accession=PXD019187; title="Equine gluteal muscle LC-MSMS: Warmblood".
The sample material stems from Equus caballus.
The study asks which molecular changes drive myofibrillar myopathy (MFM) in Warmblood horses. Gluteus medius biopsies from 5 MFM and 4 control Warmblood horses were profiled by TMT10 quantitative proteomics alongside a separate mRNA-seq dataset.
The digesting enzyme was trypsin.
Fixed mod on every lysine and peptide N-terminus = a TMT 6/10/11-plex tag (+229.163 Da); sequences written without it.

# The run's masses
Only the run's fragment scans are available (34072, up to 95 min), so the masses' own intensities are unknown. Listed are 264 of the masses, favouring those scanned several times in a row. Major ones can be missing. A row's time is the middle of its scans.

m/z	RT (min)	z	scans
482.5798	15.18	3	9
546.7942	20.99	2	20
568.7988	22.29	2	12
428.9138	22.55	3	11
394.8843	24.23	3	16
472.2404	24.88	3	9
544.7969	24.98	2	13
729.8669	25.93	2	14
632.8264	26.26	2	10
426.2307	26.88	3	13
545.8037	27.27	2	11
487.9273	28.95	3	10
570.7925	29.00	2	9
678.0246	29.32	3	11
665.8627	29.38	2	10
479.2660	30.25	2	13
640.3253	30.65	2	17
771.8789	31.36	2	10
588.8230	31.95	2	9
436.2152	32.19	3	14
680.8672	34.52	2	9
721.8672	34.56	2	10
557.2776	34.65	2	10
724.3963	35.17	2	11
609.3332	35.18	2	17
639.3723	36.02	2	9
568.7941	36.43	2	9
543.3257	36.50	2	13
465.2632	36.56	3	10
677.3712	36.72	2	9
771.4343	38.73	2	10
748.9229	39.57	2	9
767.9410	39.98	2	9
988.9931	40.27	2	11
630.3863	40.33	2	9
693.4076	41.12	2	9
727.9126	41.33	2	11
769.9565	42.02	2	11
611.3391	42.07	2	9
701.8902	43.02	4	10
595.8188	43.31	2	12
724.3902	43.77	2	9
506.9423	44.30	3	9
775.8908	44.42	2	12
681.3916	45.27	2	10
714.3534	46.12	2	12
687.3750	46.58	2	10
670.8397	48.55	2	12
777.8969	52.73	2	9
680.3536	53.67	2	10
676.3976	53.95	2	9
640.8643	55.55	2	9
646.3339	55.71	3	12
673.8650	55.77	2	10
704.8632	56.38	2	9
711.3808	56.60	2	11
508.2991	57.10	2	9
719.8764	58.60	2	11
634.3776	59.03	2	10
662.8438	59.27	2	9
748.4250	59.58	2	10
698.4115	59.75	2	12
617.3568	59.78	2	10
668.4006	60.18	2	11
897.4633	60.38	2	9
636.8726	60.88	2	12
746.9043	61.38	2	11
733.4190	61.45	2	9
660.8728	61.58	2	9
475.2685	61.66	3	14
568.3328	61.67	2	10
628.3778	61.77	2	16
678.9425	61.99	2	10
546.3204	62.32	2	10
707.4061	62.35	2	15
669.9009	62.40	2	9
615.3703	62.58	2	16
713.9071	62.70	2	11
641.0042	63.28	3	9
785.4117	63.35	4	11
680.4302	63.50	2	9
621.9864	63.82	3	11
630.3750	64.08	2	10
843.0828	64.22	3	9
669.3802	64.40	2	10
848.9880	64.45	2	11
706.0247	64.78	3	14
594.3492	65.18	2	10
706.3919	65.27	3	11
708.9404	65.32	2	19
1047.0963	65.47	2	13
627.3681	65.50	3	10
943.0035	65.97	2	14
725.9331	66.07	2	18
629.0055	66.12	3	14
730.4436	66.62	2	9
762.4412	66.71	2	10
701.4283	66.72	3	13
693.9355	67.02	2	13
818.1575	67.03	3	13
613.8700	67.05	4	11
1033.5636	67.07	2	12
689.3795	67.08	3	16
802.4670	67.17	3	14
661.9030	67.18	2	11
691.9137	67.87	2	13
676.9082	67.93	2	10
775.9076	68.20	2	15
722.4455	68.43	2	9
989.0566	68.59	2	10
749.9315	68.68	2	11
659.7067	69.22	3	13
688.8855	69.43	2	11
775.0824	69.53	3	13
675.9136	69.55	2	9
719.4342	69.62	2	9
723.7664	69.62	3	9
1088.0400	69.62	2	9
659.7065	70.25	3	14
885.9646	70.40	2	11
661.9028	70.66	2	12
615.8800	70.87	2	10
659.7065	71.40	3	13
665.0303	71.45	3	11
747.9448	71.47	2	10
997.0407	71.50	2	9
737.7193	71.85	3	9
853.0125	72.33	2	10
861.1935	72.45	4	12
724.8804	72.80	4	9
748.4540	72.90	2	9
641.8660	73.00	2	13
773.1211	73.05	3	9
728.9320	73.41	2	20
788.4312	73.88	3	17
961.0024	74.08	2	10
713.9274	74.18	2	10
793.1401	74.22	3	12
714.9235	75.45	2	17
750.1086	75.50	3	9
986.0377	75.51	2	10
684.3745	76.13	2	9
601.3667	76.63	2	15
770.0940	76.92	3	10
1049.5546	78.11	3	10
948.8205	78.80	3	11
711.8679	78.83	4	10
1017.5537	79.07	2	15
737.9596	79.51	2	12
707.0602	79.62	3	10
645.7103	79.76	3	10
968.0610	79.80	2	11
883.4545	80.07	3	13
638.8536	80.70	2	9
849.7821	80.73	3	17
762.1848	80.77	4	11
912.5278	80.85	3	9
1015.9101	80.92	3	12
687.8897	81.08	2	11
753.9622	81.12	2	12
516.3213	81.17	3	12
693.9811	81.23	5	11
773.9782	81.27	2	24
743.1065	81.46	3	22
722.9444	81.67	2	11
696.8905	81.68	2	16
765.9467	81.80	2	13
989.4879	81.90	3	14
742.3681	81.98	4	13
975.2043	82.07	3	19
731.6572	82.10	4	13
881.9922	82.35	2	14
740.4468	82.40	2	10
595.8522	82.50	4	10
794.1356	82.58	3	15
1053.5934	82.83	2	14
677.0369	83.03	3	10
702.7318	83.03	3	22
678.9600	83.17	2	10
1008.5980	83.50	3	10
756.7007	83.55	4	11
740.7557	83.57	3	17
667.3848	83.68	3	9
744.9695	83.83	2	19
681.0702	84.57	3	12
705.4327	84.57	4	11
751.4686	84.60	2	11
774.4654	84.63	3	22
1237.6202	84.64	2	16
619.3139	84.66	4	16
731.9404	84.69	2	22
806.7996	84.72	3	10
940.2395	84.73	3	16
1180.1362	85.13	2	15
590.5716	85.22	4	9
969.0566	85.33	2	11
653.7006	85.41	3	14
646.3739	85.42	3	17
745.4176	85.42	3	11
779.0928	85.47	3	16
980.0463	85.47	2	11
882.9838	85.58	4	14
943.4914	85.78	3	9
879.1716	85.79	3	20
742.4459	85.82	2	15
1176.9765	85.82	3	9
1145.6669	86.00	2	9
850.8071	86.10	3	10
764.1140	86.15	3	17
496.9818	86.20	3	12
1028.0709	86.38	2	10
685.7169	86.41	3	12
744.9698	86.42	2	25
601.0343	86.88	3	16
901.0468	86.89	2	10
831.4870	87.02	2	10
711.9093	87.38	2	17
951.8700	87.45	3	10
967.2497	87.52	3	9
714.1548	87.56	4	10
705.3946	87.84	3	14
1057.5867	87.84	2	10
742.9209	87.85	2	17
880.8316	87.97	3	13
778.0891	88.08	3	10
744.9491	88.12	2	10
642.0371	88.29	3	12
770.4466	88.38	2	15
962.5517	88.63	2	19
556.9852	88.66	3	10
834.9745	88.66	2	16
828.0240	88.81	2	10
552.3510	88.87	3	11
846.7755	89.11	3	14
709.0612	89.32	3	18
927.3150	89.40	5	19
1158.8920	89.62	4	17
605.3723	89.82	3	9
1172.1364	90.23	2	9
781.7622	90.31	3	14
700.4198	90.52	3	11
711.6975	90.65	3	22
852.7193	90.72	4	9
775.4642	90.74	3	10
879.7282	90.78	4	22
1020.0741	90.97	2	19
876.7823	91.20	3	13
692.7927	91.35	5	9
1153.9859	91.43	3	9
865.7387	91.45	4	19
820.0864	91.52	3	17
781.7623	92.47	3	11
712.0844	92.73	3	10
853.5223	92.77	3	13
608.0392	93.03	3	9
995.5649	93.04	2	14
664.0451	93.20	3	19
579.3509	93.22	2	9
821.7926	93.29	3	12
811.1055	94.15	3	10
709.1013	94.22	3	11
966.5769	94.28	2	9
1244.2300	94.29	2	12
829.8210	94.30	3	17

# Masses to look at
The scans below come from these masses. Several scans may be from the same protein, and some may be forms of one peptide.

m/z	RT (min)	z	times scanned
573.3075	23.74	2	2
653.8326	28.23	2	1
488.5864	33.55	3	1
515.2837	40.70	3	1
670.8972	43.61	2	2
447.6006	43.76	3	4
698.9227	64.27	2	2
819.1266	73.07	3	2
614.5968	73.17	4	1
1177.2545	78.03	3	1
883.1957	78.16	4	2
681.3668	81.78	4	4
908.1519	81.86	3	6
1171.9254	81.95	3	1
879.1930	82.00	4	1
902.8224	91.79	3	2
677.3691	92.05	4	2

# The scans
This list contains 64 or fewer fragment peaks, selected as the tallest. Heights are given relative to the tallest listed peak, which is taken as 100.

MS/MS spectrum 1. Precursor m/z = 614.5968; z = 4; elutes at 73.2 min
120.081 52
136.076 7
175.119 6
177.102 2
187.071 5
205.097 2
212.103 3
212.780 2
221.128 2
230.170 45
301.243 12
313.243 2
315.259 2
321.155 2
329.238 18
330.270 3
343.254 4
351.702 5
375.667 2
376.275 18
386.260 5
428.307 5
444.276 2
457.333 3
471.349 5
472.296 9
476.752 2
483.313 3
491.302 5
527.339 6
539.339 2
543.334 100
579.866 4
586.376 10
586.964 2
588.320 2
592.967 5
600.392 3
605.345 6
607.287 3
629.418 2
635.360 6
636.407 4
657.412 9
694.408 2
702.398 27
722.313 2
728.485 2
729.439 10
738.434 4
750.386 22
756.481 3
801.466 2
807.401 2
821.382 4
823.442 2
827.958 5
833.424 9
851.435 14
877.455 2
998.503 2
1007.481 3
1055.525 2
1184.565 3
Fragment ions: y1 376.275, y2 491.302, y3 605.345, y4 702.398, y4²⁺ 351.702, y5 801.466, y6²⁺ 579.866, y7²⁺ 636.407, y9²⁺ 729.439, b1 343.254, b2 472.296, b3 635.360, b4 750.386, b5 851.435, b6 998.503, b7 1055.525, b8 1184.565, b10²⁺ 827.958, y3-NH3 588.320, b5-H2O 833.424, a1 315.259, a5 823.442, FG-CO internal 177.102, GE internal 187.071, FG internal 205.097, PN internal 212.103, KV internal 457.333, LK internal 471.349, ELK internal 600.392, GELK internal 657.412, imm. F 120.081, imm. Y 136.076, cleaved tag 230.170
Call: IEYDTFGELKVPNDK (0.99)

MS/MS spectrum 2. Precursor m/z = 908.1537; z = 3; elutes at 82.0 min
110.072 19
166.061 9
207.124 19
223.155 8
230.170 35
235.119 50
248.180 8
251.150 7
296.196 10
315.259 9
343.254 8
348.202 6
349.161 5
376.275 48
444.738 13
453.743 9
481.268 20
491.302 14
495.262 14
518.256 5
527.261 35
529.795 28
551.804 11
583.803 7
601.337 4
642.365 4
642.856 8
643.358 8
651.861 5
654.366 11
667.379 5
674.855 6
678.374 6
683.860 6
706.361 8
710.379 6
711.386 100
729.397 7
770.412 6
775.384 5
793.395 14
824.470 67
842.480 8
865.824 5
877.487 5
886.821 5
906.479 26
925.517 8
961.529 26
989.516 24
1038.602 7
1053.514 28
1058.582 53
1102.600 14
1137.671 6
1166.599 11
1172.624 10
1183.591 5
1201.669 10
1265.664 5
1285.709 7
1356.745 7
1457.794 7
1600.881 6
Fragment ions: y1 376.275, y2 491.302, y3 654.366, y4 711.386, y5 824.470, y6 961.529, y6²⁺ 481.268, y7 1058.582, y7²⁺ 529.795, y8 1172.624, y9 1285.709, y9²⁺ 643.358, y10 1356.745, y11 1457.794, y11²⁺ 729.397, b1 343.254, b4 706.361, b5 793.395, b6 906.479, b7 1053.514, b8 1166.599, b9 1265.664, b4-CH4SO 642.365, b5-H2O 775.384, b6-CH4SO 842.480, b7-CH4SO 989.516, b8-CH4SO 1102.600, b9-CH4SO 1201.669, b13-CH4SO 1600.881, a1 315.259, precursor-CH4SO³⁺ 886.821, PH-CO internal 207.124, HI-CO internal 223.155, PH internal 235.119, HI internal 251.150, PHI internal 348.202, NPH internal 349.161, imm. H 110.072, cleaved tag 230.170
Call: LM[Oxidation]SESLM[Oxidation]LVTALNPHIGYDK (0.99)

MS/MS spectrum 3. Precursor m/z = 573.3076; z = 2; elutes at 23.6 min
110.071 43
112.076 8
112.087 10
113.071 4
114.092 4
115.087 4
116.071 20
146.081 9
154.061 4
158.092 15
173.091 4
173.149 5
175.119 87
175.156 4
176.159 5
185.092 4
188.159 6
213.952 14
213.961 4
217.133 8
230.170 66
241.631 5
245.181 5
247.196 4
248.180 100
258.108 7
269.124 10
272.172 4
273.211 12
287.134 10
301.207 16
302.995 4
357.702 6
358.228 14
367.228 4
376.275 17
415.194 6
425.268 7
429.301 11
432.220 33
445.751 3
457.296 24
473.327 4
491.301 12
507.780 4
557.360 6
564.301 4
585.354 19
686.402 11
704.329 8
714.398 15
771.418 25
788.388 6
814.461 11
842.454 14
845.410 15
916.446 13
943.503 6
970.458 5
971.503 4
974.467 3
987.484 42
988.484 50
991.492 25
Fragment ions: y1 175.119, y4 432.220, y7 788.388, y8 845.410, b1 301.207, b2 358.228, b3 457.296, b4 585.354, b5 714.398, b6 771.418, b7 842.454, b8 971.503, y1-NH3 158.092, y2-NH3 287.134, y4-NH3 415.194, a1 273.211, a3 429.301, a4 557.360, a5 686.402, a7 814.461, a8 943.503, precursor-H2O²⁺ 564.301, EGA internal 258.108, imm. R-NH3 112.087, cleaved tag 230.170
Call: AGVQEGAER (0.99)

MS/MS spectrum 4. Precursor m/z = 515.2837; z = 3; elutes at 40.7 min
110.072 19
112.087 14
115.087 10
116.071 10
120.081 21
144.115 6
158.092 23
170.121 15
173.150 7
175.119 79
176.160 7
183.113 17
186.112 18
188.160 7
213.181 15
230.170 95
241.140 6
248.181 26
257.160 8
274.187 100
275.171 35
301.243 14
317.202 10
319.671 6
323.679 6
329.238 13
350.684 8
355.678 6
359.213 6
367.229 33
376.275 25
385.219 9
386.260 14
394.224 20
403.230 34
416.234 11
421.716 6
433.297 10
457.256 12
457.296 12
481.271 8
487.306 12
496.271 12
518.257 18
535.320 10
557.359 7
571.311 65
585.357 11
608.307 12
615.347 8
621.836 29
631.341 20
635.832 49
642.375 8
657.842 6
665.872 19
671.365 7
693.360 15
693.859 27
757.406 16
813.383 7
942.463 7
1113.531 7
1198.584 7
Fragment ions: y1 175.119, y2 274.187, y3 403.230, y4 518.257, y5 631.341, y6²⁺ 394.224, y12²⁺ 608.307, b1 329.238, b2 386.260, b3 457.296, b5 585.357, b6 642.375, b7 757.406, b8²⁺ 457.256, b10²⁺ 571.311, b11²⁺ 635.832, y1-NH3 158.092, y2-NH3 257.160, y3-H2O 385.219, y8-NH3 942.463, y12-NH3 1198.584, a1 301.243, a5 557.359, imm. R-NH3 112.087, cleaved tag 230.170
Call: VGAGAGDRLDEVR (0.99)

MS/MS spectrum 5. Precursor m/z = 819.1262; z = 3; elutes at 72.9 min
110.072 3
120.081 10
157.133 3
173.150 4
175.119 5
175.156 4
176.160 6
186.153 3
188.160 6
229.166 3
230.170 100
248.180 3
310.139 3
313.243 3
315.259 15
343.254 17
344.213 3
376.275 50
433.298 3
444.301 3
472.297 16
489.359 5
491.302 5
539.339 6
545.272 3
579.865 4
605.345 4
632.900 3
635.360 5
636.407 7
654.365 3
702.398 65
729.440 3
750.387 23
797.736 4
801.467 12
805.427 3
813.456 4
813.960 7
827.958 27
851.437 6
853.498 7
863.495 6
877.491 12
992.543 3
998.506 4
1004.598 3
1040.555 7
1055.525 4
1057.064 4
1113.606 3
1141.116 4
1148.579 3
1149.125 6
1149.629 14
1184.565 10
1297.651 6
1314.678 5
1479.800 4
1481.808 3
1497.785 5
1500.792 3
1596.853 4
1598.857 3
Same neutral mass as scan 1, in a different charge state and at about the same time. Shared peaks include scan 1's y1, y2, y3, y4, y5, y6²⁺, y7²⁺ and y9²⁺.
Fragment ions: y1 376.275, y2 491.302, y3 605.345, y4 702.398, y5 801.467, y6²⁺ 579.865, y7²⁺ 636.407, y9²⁺ 729.440, y11²⁺ 853.498, y13²⁺ 992.543, y14²⁺ 1057.064, b1 343.254, b2 472.297, b3 635.360, b4 750.387, b5 851.437, b6 998.506, b7 1055.525, b8 1184.565, b9 1297.651, b10²⁺ 827.958, b11²⁺ 877.491, b14²⁺ 1040.555, a1 315.259, a2 444.301, precursor-NH3³⁺ 813.456, imm. F 120.081, cleaved tag 230.170
Call: IEYDTFGELKVPNDK (0.99)

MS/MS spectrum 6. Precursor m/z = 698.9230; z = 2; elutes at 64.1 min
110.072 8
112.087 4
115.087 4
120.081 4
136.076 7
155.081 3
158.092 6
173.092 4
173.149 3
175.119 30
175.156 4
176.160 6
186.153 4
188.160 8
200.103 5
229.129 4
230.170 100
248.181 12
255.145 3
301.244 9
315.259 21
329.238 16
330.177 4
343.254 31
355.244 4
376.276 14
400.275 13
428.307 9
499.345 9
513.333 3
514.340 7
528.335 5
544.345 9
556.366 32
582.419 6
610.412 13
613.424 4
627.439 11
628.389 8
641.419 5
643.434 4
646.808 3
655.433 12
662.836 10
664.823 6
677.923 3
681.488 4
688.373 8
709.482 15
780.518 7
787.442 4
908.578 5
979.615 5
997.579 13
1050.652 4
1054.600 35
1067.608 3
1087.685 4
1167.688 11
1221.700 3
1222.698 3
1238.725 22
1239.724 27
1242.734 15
Fragment ions: y1 175.119, y7 688.373, y8 787.442, y10 997.579, y11 1054.600, b1 343.254, b2 400.275, b4 610.412, b5 709.482, b6 780.518, b7 908.578, b8 979.615, b9 1050.652, y1-NH3 158.092, y2-NH3 229.129, y3-NH3 330.177, a1 315.259, a4 582.419, a5 681.488, imm. R-NH3 112.087, cleaved tag 230.170
Call: LGPLVAQAATAR (0.99)

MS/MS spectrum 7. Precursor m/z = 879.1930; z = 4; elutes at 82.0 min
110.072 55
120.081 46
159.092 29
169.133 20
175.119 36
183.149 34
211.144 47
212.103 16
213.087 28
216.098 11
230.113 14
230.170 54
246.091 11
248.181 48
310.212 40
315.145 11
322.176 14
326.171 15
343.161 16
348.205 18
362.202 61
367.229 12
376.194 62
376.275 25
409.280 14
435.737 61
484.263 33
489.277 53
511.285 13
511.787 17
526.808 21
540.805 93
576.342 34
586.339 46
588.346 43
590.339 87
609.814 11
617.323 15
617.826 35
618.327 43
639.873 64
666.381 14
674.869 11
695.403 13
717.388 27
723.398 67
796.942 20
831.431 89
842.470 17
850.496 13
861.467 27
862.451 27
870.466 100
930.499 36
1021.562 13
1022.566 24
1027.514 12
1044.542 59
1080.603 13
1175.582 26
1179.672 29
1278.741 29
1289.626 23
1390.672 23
Fragment ions: y1 175.119, y3 376.194, y4 489.277, y5 588.346, y6 717.388, y7 831.431, y8 930.499, y9 1044.542, y10 1175.582, y11 1289.626, y12 1390.672, b3 586.339, b4 723.398, b4²⁺ 362.202, b5 870.466, b5²⁺ 435.737, b6²⁺ 484.263, b7 1080.603, b7²⁺ 540.805, b8 1179.672, b8²⁺ 590.339, b9 1278.741, b9²⁺ 639.873, b11²⁺ 796.942, y9-NH3 1027.514, a4 695.403, a5 842.470, PL-CO internal 183.149, PL internal 211.144, QT-H2O internal 212.103, TN internal 216.098, QT internal 230.113, NM internal 246.091, PLV internal 310.212, WQ internal 315.145, VNE internal 343.161, PLVV internal 409.280, imm. H 110.072, imm. F 120.081, imm. W 159.092, cleaved tag 230.170
Call: LNEHFPLVVWQTGSGTQTNMNVNEVISNR (0.99)

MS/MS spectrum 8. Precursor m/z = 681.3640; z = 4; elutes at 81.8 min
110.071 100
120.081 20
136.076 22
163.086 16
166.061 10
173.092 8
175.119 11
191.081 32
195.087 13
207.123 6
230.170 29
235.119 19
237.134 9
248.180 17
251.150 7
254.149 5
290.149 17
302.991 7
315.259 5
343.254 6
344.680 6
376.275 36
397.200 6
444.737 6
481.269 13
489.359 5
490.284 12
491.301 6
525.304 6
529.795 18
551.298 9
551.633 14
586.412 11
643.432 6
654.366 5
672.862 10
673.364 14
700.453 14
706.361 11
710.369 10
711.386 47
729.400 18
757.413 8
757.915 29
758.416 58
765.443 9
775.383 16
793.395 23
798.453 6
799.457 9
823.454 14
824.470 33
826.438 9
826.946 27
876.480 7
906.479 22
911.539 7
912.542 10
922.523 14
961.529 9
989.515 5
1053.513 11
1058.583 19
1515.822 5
Same neutral mass as scan 2, at another charge and at about the same time. The peaks in common include scan 2's y3, y4, y5, y6, y6²⁺, y7, y7²⁺ and y11²⁺.
Fragment ions: y1 376.275, y2 491.301, y3 654.366, y4 711.386, y5 824.470, y6 961.529, y6²⁺ 481.269, y7 1058.583, y7²⁺ 529.795, y11²⁺ 729.400, b1 343.254, b2 490.284, b4 706.361, b5 793.395, b6 906.479, b7 1053.513, b5-H2O 775.383, b7-CH4SO 989.515, a1 315.259, TA internal 173.092, PH-CO internal 207.123, PH internal 235.119, HI internal 251.150, imm. H 110.071, imm. Y 136.076, cleaved tag 230.170
Call: LM[Oxidation]SESLM[Oxidation]LVTALNPHIGYDK (0.99)

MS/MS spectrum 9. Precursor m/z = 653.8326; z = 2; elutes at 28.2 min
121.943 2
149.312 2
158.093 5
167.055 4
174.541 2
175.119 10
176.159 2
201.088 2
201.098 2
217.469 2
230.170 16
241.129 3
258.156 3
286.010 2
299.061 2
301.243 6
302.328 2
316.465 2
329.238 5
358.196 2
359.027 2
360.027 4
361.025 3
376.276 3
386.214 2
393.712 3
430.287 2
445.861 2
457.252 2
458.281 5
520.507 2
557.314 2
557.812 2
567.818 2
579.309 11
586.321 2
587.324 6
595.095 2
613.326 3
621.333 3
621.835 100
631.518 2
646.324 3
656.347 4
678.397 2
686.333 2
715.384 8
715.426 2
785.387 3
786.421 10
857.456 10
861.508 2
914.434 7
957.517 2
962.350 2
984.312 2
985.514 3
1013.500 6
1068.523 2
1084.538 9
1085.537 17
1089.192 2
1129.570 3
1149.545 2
Fragment ions: y1 175.119, b1 329.238, b2 458.281, b3 587.324, b4 715.384, b5 786.421, b6 857.456, b7 985.514, y1-NH3 158.093, y2-CH4SO 258.156, y3-CH4SO 386.214, y4-CH4SO 457.252, y6-CH4SO 656.347, y7-CH4SO 785.387, y8-CH4SO 914.434, a1 301.243, a2 430.287, a7 957.517, precursor-CH4SO²⁺ 621.835, cleaved tag 230.170
Call: VEEQAAQM[Oxidation]R (0.99)

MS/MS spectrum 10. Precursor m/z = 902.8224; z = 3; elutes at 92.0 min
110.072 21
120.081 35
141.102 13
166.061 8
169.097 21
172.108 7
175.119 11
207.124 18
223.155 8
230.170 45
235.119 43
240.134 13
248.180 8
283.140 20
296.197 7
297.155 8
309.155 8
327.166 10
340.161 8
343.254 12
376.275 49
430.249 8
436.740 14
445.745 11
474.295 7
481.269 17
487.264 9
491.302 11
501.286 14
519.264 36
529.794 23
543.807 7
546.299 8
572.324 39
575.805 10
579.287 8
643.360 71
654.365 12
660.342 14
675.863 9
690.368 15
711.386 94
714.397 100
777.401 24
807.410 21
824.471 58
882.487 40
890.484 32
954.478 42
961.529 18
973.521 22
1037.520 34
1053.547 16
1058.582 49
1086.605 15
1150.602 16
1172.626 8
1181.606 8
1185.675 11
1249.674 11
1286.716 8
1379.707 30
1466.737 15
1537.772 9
Against scan 8, this peptide measures about 15.98 Da lighter. Shared peaks include that scan's y2, y3, y4, y5, y6, y6²⁺, y7 and y7²⁺. Shifted by that mass: scan 8's b2 to 474.295, b4 to 690.368, b5 to 777.401, b6 to 890.484, b7 to 1037.520.
Fragment ions: y1 376.275, y2 491.302, y3 654.365, y4 711.386, y5 824.471, y6 961.529, y6²⁺ 481.269, y7 1058.582, y7²⁺ 529.794, y8 1172.626, y9²⁺ 643.360, b1 343.254, b2 474.295, b4 690.368, b5 777.401, b6 890.484, b7 1037.520, b8 1150.602, b9 1249.674, b7-CH4SO 973.521, b8-CH4SO 1086.605, b9-CH4SO 1185.675, b10-CH4SO 1286.716, PH-CO internal 207.124, PH internal 235.119, imm. H 110.072, cleaved tag 230.170
Call: LMSESLM[Oxidation]LVTALNPHIGYDK (0.99)

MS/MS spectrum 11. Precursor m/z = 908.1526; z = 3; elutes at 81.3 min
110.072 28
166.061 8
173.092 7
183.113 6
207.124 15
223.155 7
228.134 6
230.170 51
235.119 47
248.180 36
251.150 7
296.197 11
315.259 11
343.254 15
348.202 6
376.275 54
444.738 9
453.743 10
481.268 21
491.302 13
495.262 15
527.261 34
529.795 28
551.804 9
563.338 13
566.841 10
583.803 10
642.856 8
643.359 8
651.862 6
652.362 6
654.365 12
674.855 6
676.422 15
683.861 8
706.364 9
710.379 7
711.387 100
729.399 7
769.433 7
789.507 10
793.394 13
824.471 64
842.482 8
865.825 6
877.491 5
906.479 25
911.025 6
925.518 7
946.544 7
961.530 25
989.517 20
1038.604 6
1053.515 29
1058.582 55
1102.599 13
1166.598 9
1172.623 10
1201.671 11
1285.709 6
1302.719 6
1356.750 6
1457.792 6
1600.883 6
Same precursor as scan 2. The peaks in common include that scan's y7, y7²⁺, y8, y9, y9²⁺, y10, y11 and y11²⁺.
Fragment ions: y1 376.275, y2 491.302, y3 654.365, y4 711.387, y5 824.471, y6 961.530, y6²⁺ 481.268, y7 1058.582, y7²⁺ 529.795, y8 1172.623, y9 1285.709, y9²⁺ 643.359, y10 1356.750, y11 1457.792, y11²⁺ 729.399, b1 343.254, b4 706.364, b5 793.394, b6 906.479, b7 1053.515, b8 1166.598, b6-CH4SO 842.482, b7-CH4SO 989.517, b8-CH4SO 1102.599, b9-CH4SO 1201.671, b10-CH4SO 1302.719, b13-CH4SO 1600.883, a1 315.259, TA internal 173.092, PH-CO internal 207.124, HI-CO internal 223.155, LN internal 228.134, PH internal 235.119, HI internal 251.150, PHI internal 348.202, imm. H 110.072, cleaved tag 230.170
Call: LM[Oxidation]SESLM[Oxidation]LVTALNPHIGYDK (0.99)

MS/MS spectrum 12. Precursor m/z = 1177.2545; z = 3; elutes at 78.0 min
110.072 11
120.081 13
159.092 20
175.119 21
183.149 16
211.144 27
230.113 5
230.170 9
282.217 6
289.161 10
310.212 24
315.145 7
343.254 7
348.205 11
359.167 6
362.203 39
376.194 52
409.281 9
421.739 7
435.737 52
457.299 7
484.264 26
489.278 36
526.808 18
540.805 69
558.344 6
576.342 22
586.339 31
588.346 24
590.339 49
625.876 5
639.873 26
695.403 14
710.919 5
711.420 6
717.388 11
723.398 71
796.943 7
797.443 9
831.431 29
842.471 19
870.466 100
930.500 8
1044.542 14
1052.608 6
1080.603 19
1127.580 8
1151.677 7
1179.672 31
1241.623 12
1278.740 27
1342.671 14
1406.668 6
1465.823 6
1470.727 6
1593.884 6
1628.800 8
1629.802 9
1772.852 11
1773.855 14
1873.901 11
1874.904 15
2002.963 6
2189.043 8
Compared with scan 7, the neutral mass is about 16.00 Da heavier. Recurring here: that scan's y1, y3, y4, y5, y6, y7, y8 and y9. Shifted by that mass: that scan's y12 to 1406.668.
Fragment ions: y1 175.119, y2 289.161, y3 376.194, y4 489.278, y5 588.346, y6 717.388, y7 831.431, y8 930.500, y9 1044.542, y12 1406.668, b1 343.254, b2 457.299, b3 586.339, b4 723.398, b4²⁺ 362.203, b5 870.466, b5²⁺ 435.737, b6²⁺ 484.264, b7 1080.603, b7²⁺ 540.805, b8 1179.672, b8²⁺ 590.339, b9 1278.740, b9²⁺ 639.873, b11²⁺ 796.943, y3-NH3 359.167, y10-CH4SO 1127.580, y11-CH4SO 1241.623, y12-CH4SO 1342.671, y13-CH4SO 1470.727, y15-CH4SO 1628.800, y17-CH4SO 1772.852, y18-CH4SO 1873.901, a3 558.344, a4 695.403, a5 842.471, a7 1052.608, a8 1151.677, PL-CO internal 183.149, PL internal 211.144, QT internal 230.113, PLV internal 310.212, WQ internal 315.145, PLVV internal 409.281, imm. H 110.072, imm. F 120.081, imm. W 159.092, cleaved tag 230.170, b11²⁺ M+1 797.443, y15-CH4SO M+1 1629.802, y17-CH4SO M+1 1773.855, y18-CH4SO M+1 1874.904
Call: LNEHFPLVVWQTGSGTQTNM[Oxidation]NVNEVISNR (0.99)

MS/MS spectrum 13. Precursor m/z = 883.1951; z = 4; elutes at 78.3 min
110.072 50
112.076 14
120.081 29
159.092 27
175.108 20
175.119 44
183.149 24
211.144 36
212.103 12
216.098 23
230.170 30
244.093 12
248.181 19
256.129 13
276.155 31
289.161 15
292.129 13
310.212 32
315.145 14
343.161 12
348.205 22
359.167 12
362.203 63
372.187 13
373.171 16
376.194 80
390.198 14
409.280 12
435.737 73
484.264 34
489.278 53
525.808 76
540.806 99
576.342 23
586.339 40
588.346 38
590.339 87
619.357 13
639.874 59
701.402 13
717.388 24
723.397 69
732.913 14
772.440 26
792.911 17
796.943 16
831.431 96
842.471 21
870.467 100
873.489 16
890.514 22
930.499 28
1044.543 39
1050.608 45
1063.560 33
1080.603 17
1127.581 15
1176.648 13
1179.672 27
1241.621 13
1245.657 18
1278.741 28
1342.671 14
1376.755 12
Same neutral mass as scan 12, at another charge and at about the same time. The peaks in common include that scan's y2, y3, y4, y5, y6, y7, y8 and y9.
Fragment ions: y1 175.119, y2 289.161, y3 376.194, y4 489.278, y5 588.346, y6 717.388, y7 831.431, y8 930.499, y9 1044.543, b3 586.339, b4 723.397, b4²⁺ 362.203, b5 870.467, b5²⁺ 435.737, b6²⁺ 484.264, b7 1080.603, b7²⁺ 540.806, b8 1179.672, b8²⁺ 590.339, b9 1278.741, b9²⁺ 639.874, b10²⁺ 732.913, b11²⁺ 796.943, y3-NH3 359.167, y10-CH4SO 1127.581, y11-CH4SO 1241.621, y12-CH4SO 1342.671, a5 842.471, PL-CO internal 183.149, PL internal 211.144, TN internal 216.098, NE internal 244.093, PLV internal 310.212, WQ internal 315.145, VNE internal 343.161, PLVV internal 409.280, imm. H 110.072, imm. F 120.081, imm. W 159.092, cleaved tag 230.170
Call: LNEHFPLVVWQTGSGTQTNM[Oxidation]NVNEVISNR (0.99)

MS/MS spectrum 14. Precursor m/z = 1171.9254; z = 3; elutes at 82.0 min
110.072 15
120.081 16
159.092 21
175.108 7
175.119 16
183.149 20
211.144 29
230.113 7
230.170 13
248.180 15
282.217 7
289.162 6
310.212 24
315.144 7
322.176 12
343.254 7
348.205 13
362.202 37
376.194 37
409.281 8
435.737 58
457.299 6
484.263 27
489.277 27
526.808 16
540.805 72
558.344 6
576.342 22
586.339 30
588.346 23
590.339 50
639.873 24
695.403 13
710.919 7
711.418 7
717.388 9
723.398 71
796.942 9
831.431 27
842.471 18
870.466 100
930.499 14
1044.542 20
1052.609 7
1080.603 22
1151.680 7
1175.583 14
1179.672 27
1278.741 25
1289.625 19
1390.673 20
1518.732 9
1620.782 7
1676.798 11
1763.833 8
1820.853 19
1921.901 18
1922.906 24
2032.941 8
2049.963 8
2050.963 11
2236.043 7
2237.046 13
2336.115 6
The same neutral mass as scan 7, in a different charge state and at about the same time. Recurring here: scan 7's y5, y6, y7, y8, y9, y10, y11 and y12.
Fragment ions: y1 175.119, y2 289.162, y3 376.194, y4 489.277, y5 588.346, y6 717.388, y7 831.431, y8 930.499, y9 1044.542, y10 1175.583, y11 1289.625, y12 1390.673, y13 1518.732, y15 1676.798, y16 1763.833, y17 1820.853, y18 1921.901, y19 2049.963, y20 2236.043, b1 343.254, b2 457.299, b3 586.339, b4 723.398, b4²⁺ 362.202, b5 870.466, b5²⁺ 435.737, b6²⁺ 484.263, b7 1080.603, b7²⁺ 540.805, b8 1179.672, b8²⁺ 590.339, b9 1278.741, b9²⁺ 639.873, b11²⁺ 796.942, y19-NH3 2032.941, a3 558.344, a4 695.403, a5 842.471, a7 1052.609, a8 1151.680, PL-CO internal 183.149, PL internal 211.144, QT internal 230.113, PLV internal 310.212, WQ internal 315.144, PLVV internal 409.281, imm. H 110.072, imm. F 120.081, imm. W 159.092, cleaved tag 230.170, y18 M+1 1922.906, y19 M+1 2050.963, y20 M+1 2237.046
Call: LNEHFPLVVWQTGSGTQTNMNVNEVISNR (0.99)

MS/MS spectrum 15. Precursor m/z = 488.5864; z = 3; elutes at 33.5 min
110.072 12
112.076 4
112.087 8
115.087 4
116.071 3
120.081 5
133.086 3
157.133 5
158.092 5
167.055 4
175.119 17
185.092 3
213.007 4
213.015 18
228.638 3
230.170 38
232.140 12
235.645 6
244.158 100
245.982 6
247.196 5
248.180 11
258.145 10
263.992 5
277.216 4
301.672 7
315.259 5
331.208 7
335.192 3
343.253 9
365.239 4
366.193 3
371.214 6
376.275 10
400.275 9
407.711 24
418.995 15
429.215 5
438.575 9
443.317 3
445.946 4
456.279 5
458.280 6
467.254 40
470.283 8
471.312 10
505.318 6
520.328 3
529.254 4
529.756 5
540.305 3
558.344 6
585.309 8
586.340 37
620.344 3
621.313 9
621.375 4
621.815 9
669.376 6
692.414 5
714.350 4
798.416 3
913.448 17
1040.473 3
Fragment ions: y1 175.119, y2 232.140, y4²⁺ 244.158, y5²⁺ 301.672, y6²⁺ 366.193, b1 343.253, b2 400.275, b3 471.312, b4 586.340, y1-NH3 158.092, y3-NH3 371.214, y4-NH3 470.283, y4-NH3²⁺ 235.645, y5-NH3 585.309, y6-NH3 714.350, b5-CH4SO 669.376, b6-CH4SO 798.416, b7-CH4SO 913.448, a1 315.259, a3 443.317, a4 558.344, precursor-CH4SO³⁺ 467.254, imm. R-NH3 112.087, cleaved tag 230.170
Call: LGADM[Oxidation]EDVRGR (0.99)

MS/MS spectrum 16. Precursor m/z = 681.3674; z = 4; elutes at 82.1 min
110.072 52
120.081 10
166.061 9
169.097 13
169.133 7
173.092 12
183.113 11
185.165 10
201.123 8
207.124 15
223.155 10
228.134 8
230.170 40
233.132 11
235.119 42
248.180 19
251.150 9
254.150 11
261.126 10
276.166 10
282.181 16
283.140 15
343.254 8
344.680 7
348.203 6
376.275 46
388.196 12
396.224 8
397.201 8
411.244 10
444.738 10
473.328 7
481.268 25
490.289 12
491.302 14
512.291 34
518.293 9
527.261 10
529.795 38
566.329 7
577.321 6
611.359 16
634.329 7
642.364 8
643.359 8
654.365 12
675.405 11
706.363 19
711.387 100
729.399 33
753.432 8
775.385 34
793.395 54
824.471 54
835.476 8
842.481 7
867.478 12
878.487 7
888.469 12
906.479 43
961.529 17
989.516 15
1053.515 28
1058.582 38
Same neutral mass as scan 2, in a different charge state and at about the same time. Shared peaks include that scan's y4, y5, y6, y6²⁺, y7, y7²⁺, y9²⁺ and y11²⁺.
Fragment ions: y1 376.275, y2 491.302, y3 654.365, y4 711.387, y5 824.471, y6 961.529, y6²⁺ 481.268, y7 1058.582, y7²⁺ 529.795, y9²⁺ 643.359, y11²⁺ 729.399, y13²⁺ 835.476, b1 343.254, b2 490.289, b3 577.321, b4 706.363, b5 793.395, b6 906.479, b7 1053.515, b4-CH4SO 642.364, b5-H2O 775.385, b6-CH4SO 842.481, b6-H2O 888.469, b7-CH4SO 989.516, a6 878.487, TA internal 173.092, SL-H2O internal 183.113, SL internal 201.123, PH-CO internal 207.124, HI-CO internal 223.155, LN internal 228.134, LM[Oxidation]-CO internal 233.132, PH internal 235.119, HI internal 251.150, LM[Oxidation] internal 261.126, PHI internal 348.203, ALNP internal 396.224, imm. H 110.072, cleaved tag 230.170
Call: LM[Oxidation]SESLM[Oxidation]LVTALNPHIGYDK (0.99)

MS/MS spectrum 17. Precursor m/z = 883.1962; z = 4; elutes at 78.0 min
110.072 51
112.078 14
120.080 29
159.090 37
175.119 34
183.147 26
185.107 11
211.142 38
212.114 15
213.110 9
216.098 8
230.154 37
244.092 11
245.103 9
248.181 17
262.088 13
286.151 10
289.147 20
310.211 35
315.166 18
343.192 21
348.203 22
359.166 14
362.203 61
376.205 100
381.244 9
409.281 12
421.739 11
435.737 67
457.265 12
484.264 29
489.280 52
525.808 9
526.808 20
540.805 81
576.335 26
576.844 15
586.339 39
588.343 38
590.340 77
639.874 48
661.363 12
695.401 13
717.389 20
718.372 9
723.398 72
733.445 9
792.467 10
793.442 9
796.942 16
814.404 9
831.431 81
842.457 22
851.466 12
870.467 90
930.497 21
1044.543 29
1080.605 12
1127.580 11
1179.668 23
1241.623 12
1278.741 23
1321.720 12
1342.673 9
The same precursor as scan 13 and at about the same time. The peaks in common include that scan's b11²⁺, y1, y4, y5, y6, y7, y8 and y9.
Fragment ions: y1 175.119, y4 489.280, y5 588.343, y6 717.389, y7 831.431, y8 930.497, y9 1044.543, b3 586.339, b4 723.398, b4²⁺ 362.203, b5 870.467, b5²⁺ 435.737, b6²⁺ 484.264, b7 1080.605, b7²⁺ 540.805, b8 1179.668, b8²⁺ 590.340, b9 1278.741, b9²⁺ 639.874, b11²⁺ 796.942, y3-NH3 359.166, y7-NH3 814.404, y10-CH4SO 1127.580, y11-CH4SO 1241.623, y12-CH4SO 1342.673, a4 695.401, PL internal 211.142, TN internal 216.098, NE internal 244.092, NM[Oxidation] internal 262.088, PLV internal 310.211, ISN internal 315.166, PLVV internal 409.281, imm. H 110.072, imm. F 120.080, imm. W 159.090
Call: LNEHFPLVVWQTGSGTQTNM[Oxidation]NVNEVISNR (0.99)

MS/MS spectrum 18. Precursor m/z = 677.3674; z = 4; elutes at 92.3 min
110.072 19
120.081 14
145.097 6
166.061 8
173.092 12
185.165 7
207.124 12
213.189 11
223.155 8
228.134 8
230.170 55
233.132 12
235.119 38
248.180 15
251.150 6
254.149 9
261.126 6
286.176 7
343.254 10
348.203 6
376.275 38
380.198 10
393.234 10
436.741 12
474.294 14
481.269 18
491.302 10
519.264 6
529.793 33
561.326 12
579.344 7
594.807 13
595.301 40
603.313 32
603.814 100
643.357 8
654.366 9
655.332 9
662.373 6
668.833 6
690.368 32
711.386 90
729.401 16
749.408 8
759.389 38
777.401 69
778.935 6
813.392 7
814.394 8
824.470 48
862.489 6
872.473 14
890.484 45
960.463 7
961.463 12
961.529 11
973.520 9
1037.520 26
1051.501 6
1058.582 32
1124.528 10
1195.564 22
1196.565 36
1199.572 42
Same neutral mass as scan 10, in a different charge state and at about the same time. Shared peaks include that scan's y3, y4, y5, y6, y6²⁺, y7, y7²⁺ and y9²⁺.
Fragment ions: y1 376.275, y2 491.302, y3 654.366, y4 711.386, y5 824.470, y6 961.529, y6²⁺ 481.269, y7 1058.582, y7²⁺ 529.793, y9²⁺ 643.357, y11²⁺ 729.401, y12²⁺ 778.935, b1 343.254, b2 474.294, b3 561.326, b4 690.368, b5 777.401, b6 890.484, b7 1037.520, b5-H2O 759.389, b6-H2O 872.473, b7-CH4SO 973.520, a4 662.373, a5 749.408, a6 862.489, TA-CO internal 145.097, TA internal 173.092, PH-CO internal 207.124, HI-CO internal 223.155, LN internal 228.134, LM[Oxidation]-CO internal 233.132, PH internal 235.119, HI internal 251.150, LM[Oxidation] internal 261.126, TAL internal 286.176, PHI internal 348.203, imm. H 110.072, cleaved tag 230.170
Call: LMSESLM[Oxidation]LVTALNPHIGYDK (0.99)

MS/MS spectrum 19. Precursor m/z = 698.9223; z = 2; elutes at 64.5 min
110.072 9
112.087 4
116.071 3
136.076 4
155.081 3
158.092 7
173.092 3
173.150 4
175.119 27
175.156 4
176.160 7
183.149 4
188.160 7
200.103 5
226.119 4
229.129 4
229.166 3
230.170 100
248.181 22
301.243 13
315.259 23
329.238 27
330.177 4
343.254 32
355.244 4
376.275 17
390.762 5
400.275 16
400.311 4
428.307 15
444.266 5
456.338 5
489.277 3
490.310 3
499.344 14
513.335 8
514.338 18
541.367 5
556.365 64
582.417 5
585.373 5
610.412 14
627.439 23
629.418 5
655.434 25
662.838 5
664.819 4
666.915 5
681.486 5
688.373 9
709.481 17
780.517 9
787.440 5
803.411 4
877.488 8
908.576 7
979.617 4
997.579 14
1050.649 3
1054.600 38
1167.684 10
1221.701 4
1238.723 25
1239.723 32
The same precursor as scan 6 and at about the same time. Shared peaks include scan 6's b7, b8, b9, y1, y7, y8, y10 and y11.
Fragment ions: y1 175.119, y5 489.277, y7 688.373, y8 787.440, y10 997.579, y11 1054.600, b1 343.254, b2 400.275, b4 610.412, b5 709.481, b6 780.517, b7 908.576, b8 979.617, b9 1050.649, y1-NH3 158.092, y2-NH3 229.129, y3-NH3 330.177, a1 315.259, a4 582.417, a5 681.486, imm. R-NH3 112.087, cleaved tag 230.170
Call: LGPLVAQAATAR (0.99)

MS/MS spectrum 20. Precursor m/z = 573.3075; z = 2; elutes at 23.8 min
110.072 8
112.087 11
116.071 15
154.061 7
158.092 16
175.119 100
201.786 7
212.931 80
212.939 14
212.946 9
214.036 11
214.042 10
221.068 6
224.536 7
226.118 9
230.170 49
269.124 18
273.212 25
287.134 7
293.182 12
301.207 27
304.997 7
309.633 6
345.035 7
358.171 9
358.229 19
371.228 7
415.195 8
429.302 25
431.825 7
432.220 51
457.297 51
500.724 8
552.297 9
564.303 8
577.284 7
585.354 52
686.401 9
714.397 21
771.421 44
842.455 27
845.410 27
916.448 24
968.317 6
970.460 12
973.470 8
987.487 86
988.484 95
The same precursor as scan 3 and at about the same time. Shared peaks include that scan's b3, b4, b5, b6, b7, y1, y4 and y8.
Fragment ions: y1 175.119, y4 432.220, y8 845.410, b1 301.207, b2 358.229, b3 457.297, b4 585.354, b5 714.397, b6 771.421, b7 842.455, y1-NH3 158.092, y2-NH3 287.134, y3-NH3 358.171, y4-NH3 415.195, a1 273.212, a3 429.302, a5 686.401, precursor-H2O²⁺ 564.303, imm. R-NH3 112.087, cleaved tag 230.170
Call: AGVQEGAER (0.99)

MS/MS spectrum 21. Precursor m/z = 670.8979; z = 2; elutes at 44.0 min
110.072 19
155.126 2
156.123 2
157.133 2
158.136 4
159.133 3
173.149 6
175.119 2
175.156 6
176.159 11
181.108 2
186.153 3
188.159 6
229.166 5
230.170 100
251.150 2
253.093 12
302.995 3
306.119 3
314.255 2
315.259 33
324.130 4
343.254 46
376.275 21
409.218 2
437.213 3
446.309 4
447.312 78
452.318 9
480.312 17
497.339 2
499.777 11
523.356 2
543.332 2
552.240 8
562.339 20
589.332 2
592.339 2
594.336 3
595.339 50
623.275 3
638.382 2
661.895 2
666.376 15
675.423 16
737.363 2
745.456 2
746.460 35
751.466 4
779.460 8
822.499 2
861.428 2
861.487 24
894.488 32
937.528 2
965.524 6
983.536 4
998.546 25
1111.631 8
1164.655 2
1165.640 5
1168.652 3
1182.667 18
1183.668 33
Fragment ions: y1 376.275, y2 447.312, y3 562.339, y4 675.423, y5 746.460, y6 861.487, y7 998.546, y7²⁺ 499.777, b1 343.254, b2 480.312, b3 595.339, b4 666.376, b5 779.460, b6 894.488, b7 965.524, a1 315.259, a2 452.318, a4 638.382, a5 751.466, a7 937.528, precursor-H2O²⁺ 661.895, HD internal 253.093, HDA internal 324.130, HDAL internal 437.213, imm. H 110.072, cleaved tag 230.170
Call: LHDALDAK (0.99)

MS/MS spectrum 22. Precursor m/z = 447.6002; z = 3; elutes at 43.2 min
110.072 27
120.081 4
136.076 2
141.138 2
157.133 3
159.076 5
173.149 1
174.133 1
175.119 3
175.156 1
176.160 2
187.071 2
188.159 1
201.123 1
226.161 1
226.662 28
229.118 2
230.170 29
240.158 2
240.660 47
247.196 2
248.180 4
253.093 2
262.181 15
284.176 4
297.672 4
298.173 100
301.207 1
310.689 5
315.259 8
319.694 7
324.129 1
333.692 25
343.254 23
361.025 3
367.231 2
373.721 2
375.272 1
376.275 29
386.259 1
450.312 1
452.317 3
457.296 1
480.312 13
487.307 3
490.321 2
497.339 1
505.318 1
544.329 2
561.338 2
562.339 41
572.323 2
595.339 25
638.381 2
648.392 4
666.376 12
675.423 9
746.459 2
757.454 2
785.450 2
Same neutral mass as scan 21, at another charge. Shared peaks include scan 21's b1, b2, b3, b4, y1, y3, y4 and y5.
Fragment ions: y1 376.275, y3 562.339, y4 675.423, y5 746.459, b1 343.254, b2 480.312, b2²⁺ 240.660, b3 595.339, b3²⁺ 298.173, b4 666.376, b4²⁺ 333.692, y3-H2O 544.329, a1 315.259, a2 452.317, a4 638.381, DA-CO internal 159.076, DA internal 187.071, LD-CO internal 201.123, LD internal 229.118, HD internal 253.093, HDA internal 324.129, imm. H 110.072, cleaved tag 230.170
Call: LHDALDAK (0.99)

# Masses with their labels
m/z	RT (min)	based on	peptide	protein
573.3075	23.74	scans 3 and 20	AGVQEGAER	APOE
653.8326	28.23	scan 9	VEEQAAQM[Oxidation]R	APOE
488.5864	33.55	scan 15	LGADM[Oxidation]EDVRGR	APOE
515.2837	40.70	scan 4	VGAGAGDRLDEVR	APOE
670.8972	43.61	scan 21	LHDALDAK	Fumarate hydratase, mitochondrial (A0A9L0TAV2)
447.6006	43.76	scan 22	LHDALDAK	Fumarate hydratase, mitochondrial (A0A9L0TAV2)
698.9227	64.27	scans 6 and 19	LGPLVAQAATAR	APOE
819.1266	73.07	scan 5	IEYDTFGELKVPNDK	Fumarate hydratase, mitochondrial (A0A9L0TAV2)
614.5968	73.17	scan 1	IEYDTFGELKVPNDK	Fumarate hydratase, mitochondrial (A0A9L0TAV2)
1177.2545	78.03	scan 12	LNEHFPLVVWQTGSGTQTNM[Oxidation]NVNEVISNR	Fumarate hydratase, mitochondrial (A0A9L0TAV2)
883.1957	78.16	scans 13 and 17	LNEHFPLVVWQTGSGTQTNM[Oxidation]NVNEVISNR	Fumarate hydratase, mitochondrial (A0A9L0TAV2)
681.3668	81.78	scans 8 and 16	LM[Oxidation]SESLM[Oxidation]LVTALNPHIGYDK	Fumarate hydratase, mitochondrial (A0A9L0TAV2)
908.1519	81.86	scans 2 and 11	LM[Oxidation]SESLM[Oxidation]LVTALNPHIGYDK	Fumarate hydratase, mitochondrial (A0A9L0TAV2)
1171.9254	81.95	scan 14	LNEHFPLVVWQTGSGTQTNMNVNEVISNR	Fumarate hydratase, mitochondrial (A0A9L0TAV2)
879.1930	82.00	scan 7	LNEHFPLVVWQTGSGTQTNMNVNEVISNR	Fumarate hydratase, mitochondrial (A0A9L0TAV2)
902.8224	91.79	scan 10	LMSESLM[Oxidation]LVTALNPHIGYDK	Fumarate hydratase, mitochondrial (A0A9L0TAV2)
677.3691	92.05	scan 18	LMSESLM[Oxidation]LVTALNPHIGYDK	Fumarate hydratase, mitochondrial (A0A9L0TAV2)

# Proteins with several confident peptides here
- Scans 1, 2, 5, 7, 8, 10, 11, 12, 13, 14, 16, 17, 18, 21 and 22: 4 peptides of Fumarate hydratase, mitochondrial (FH, A0A9L0TAV2). These scans cover residues 50-64, 130-158, 212-219 and 446-465 of its 508 residues.
- Scans 3, 4, 6, 9, 15, 19 and 20: 5 peptides of Apolipoprotein E (APOE, F6VBP9). These scans cover residues 119-129, 179-187, 196-207, 232-244 and 247-255 of its 303 residues.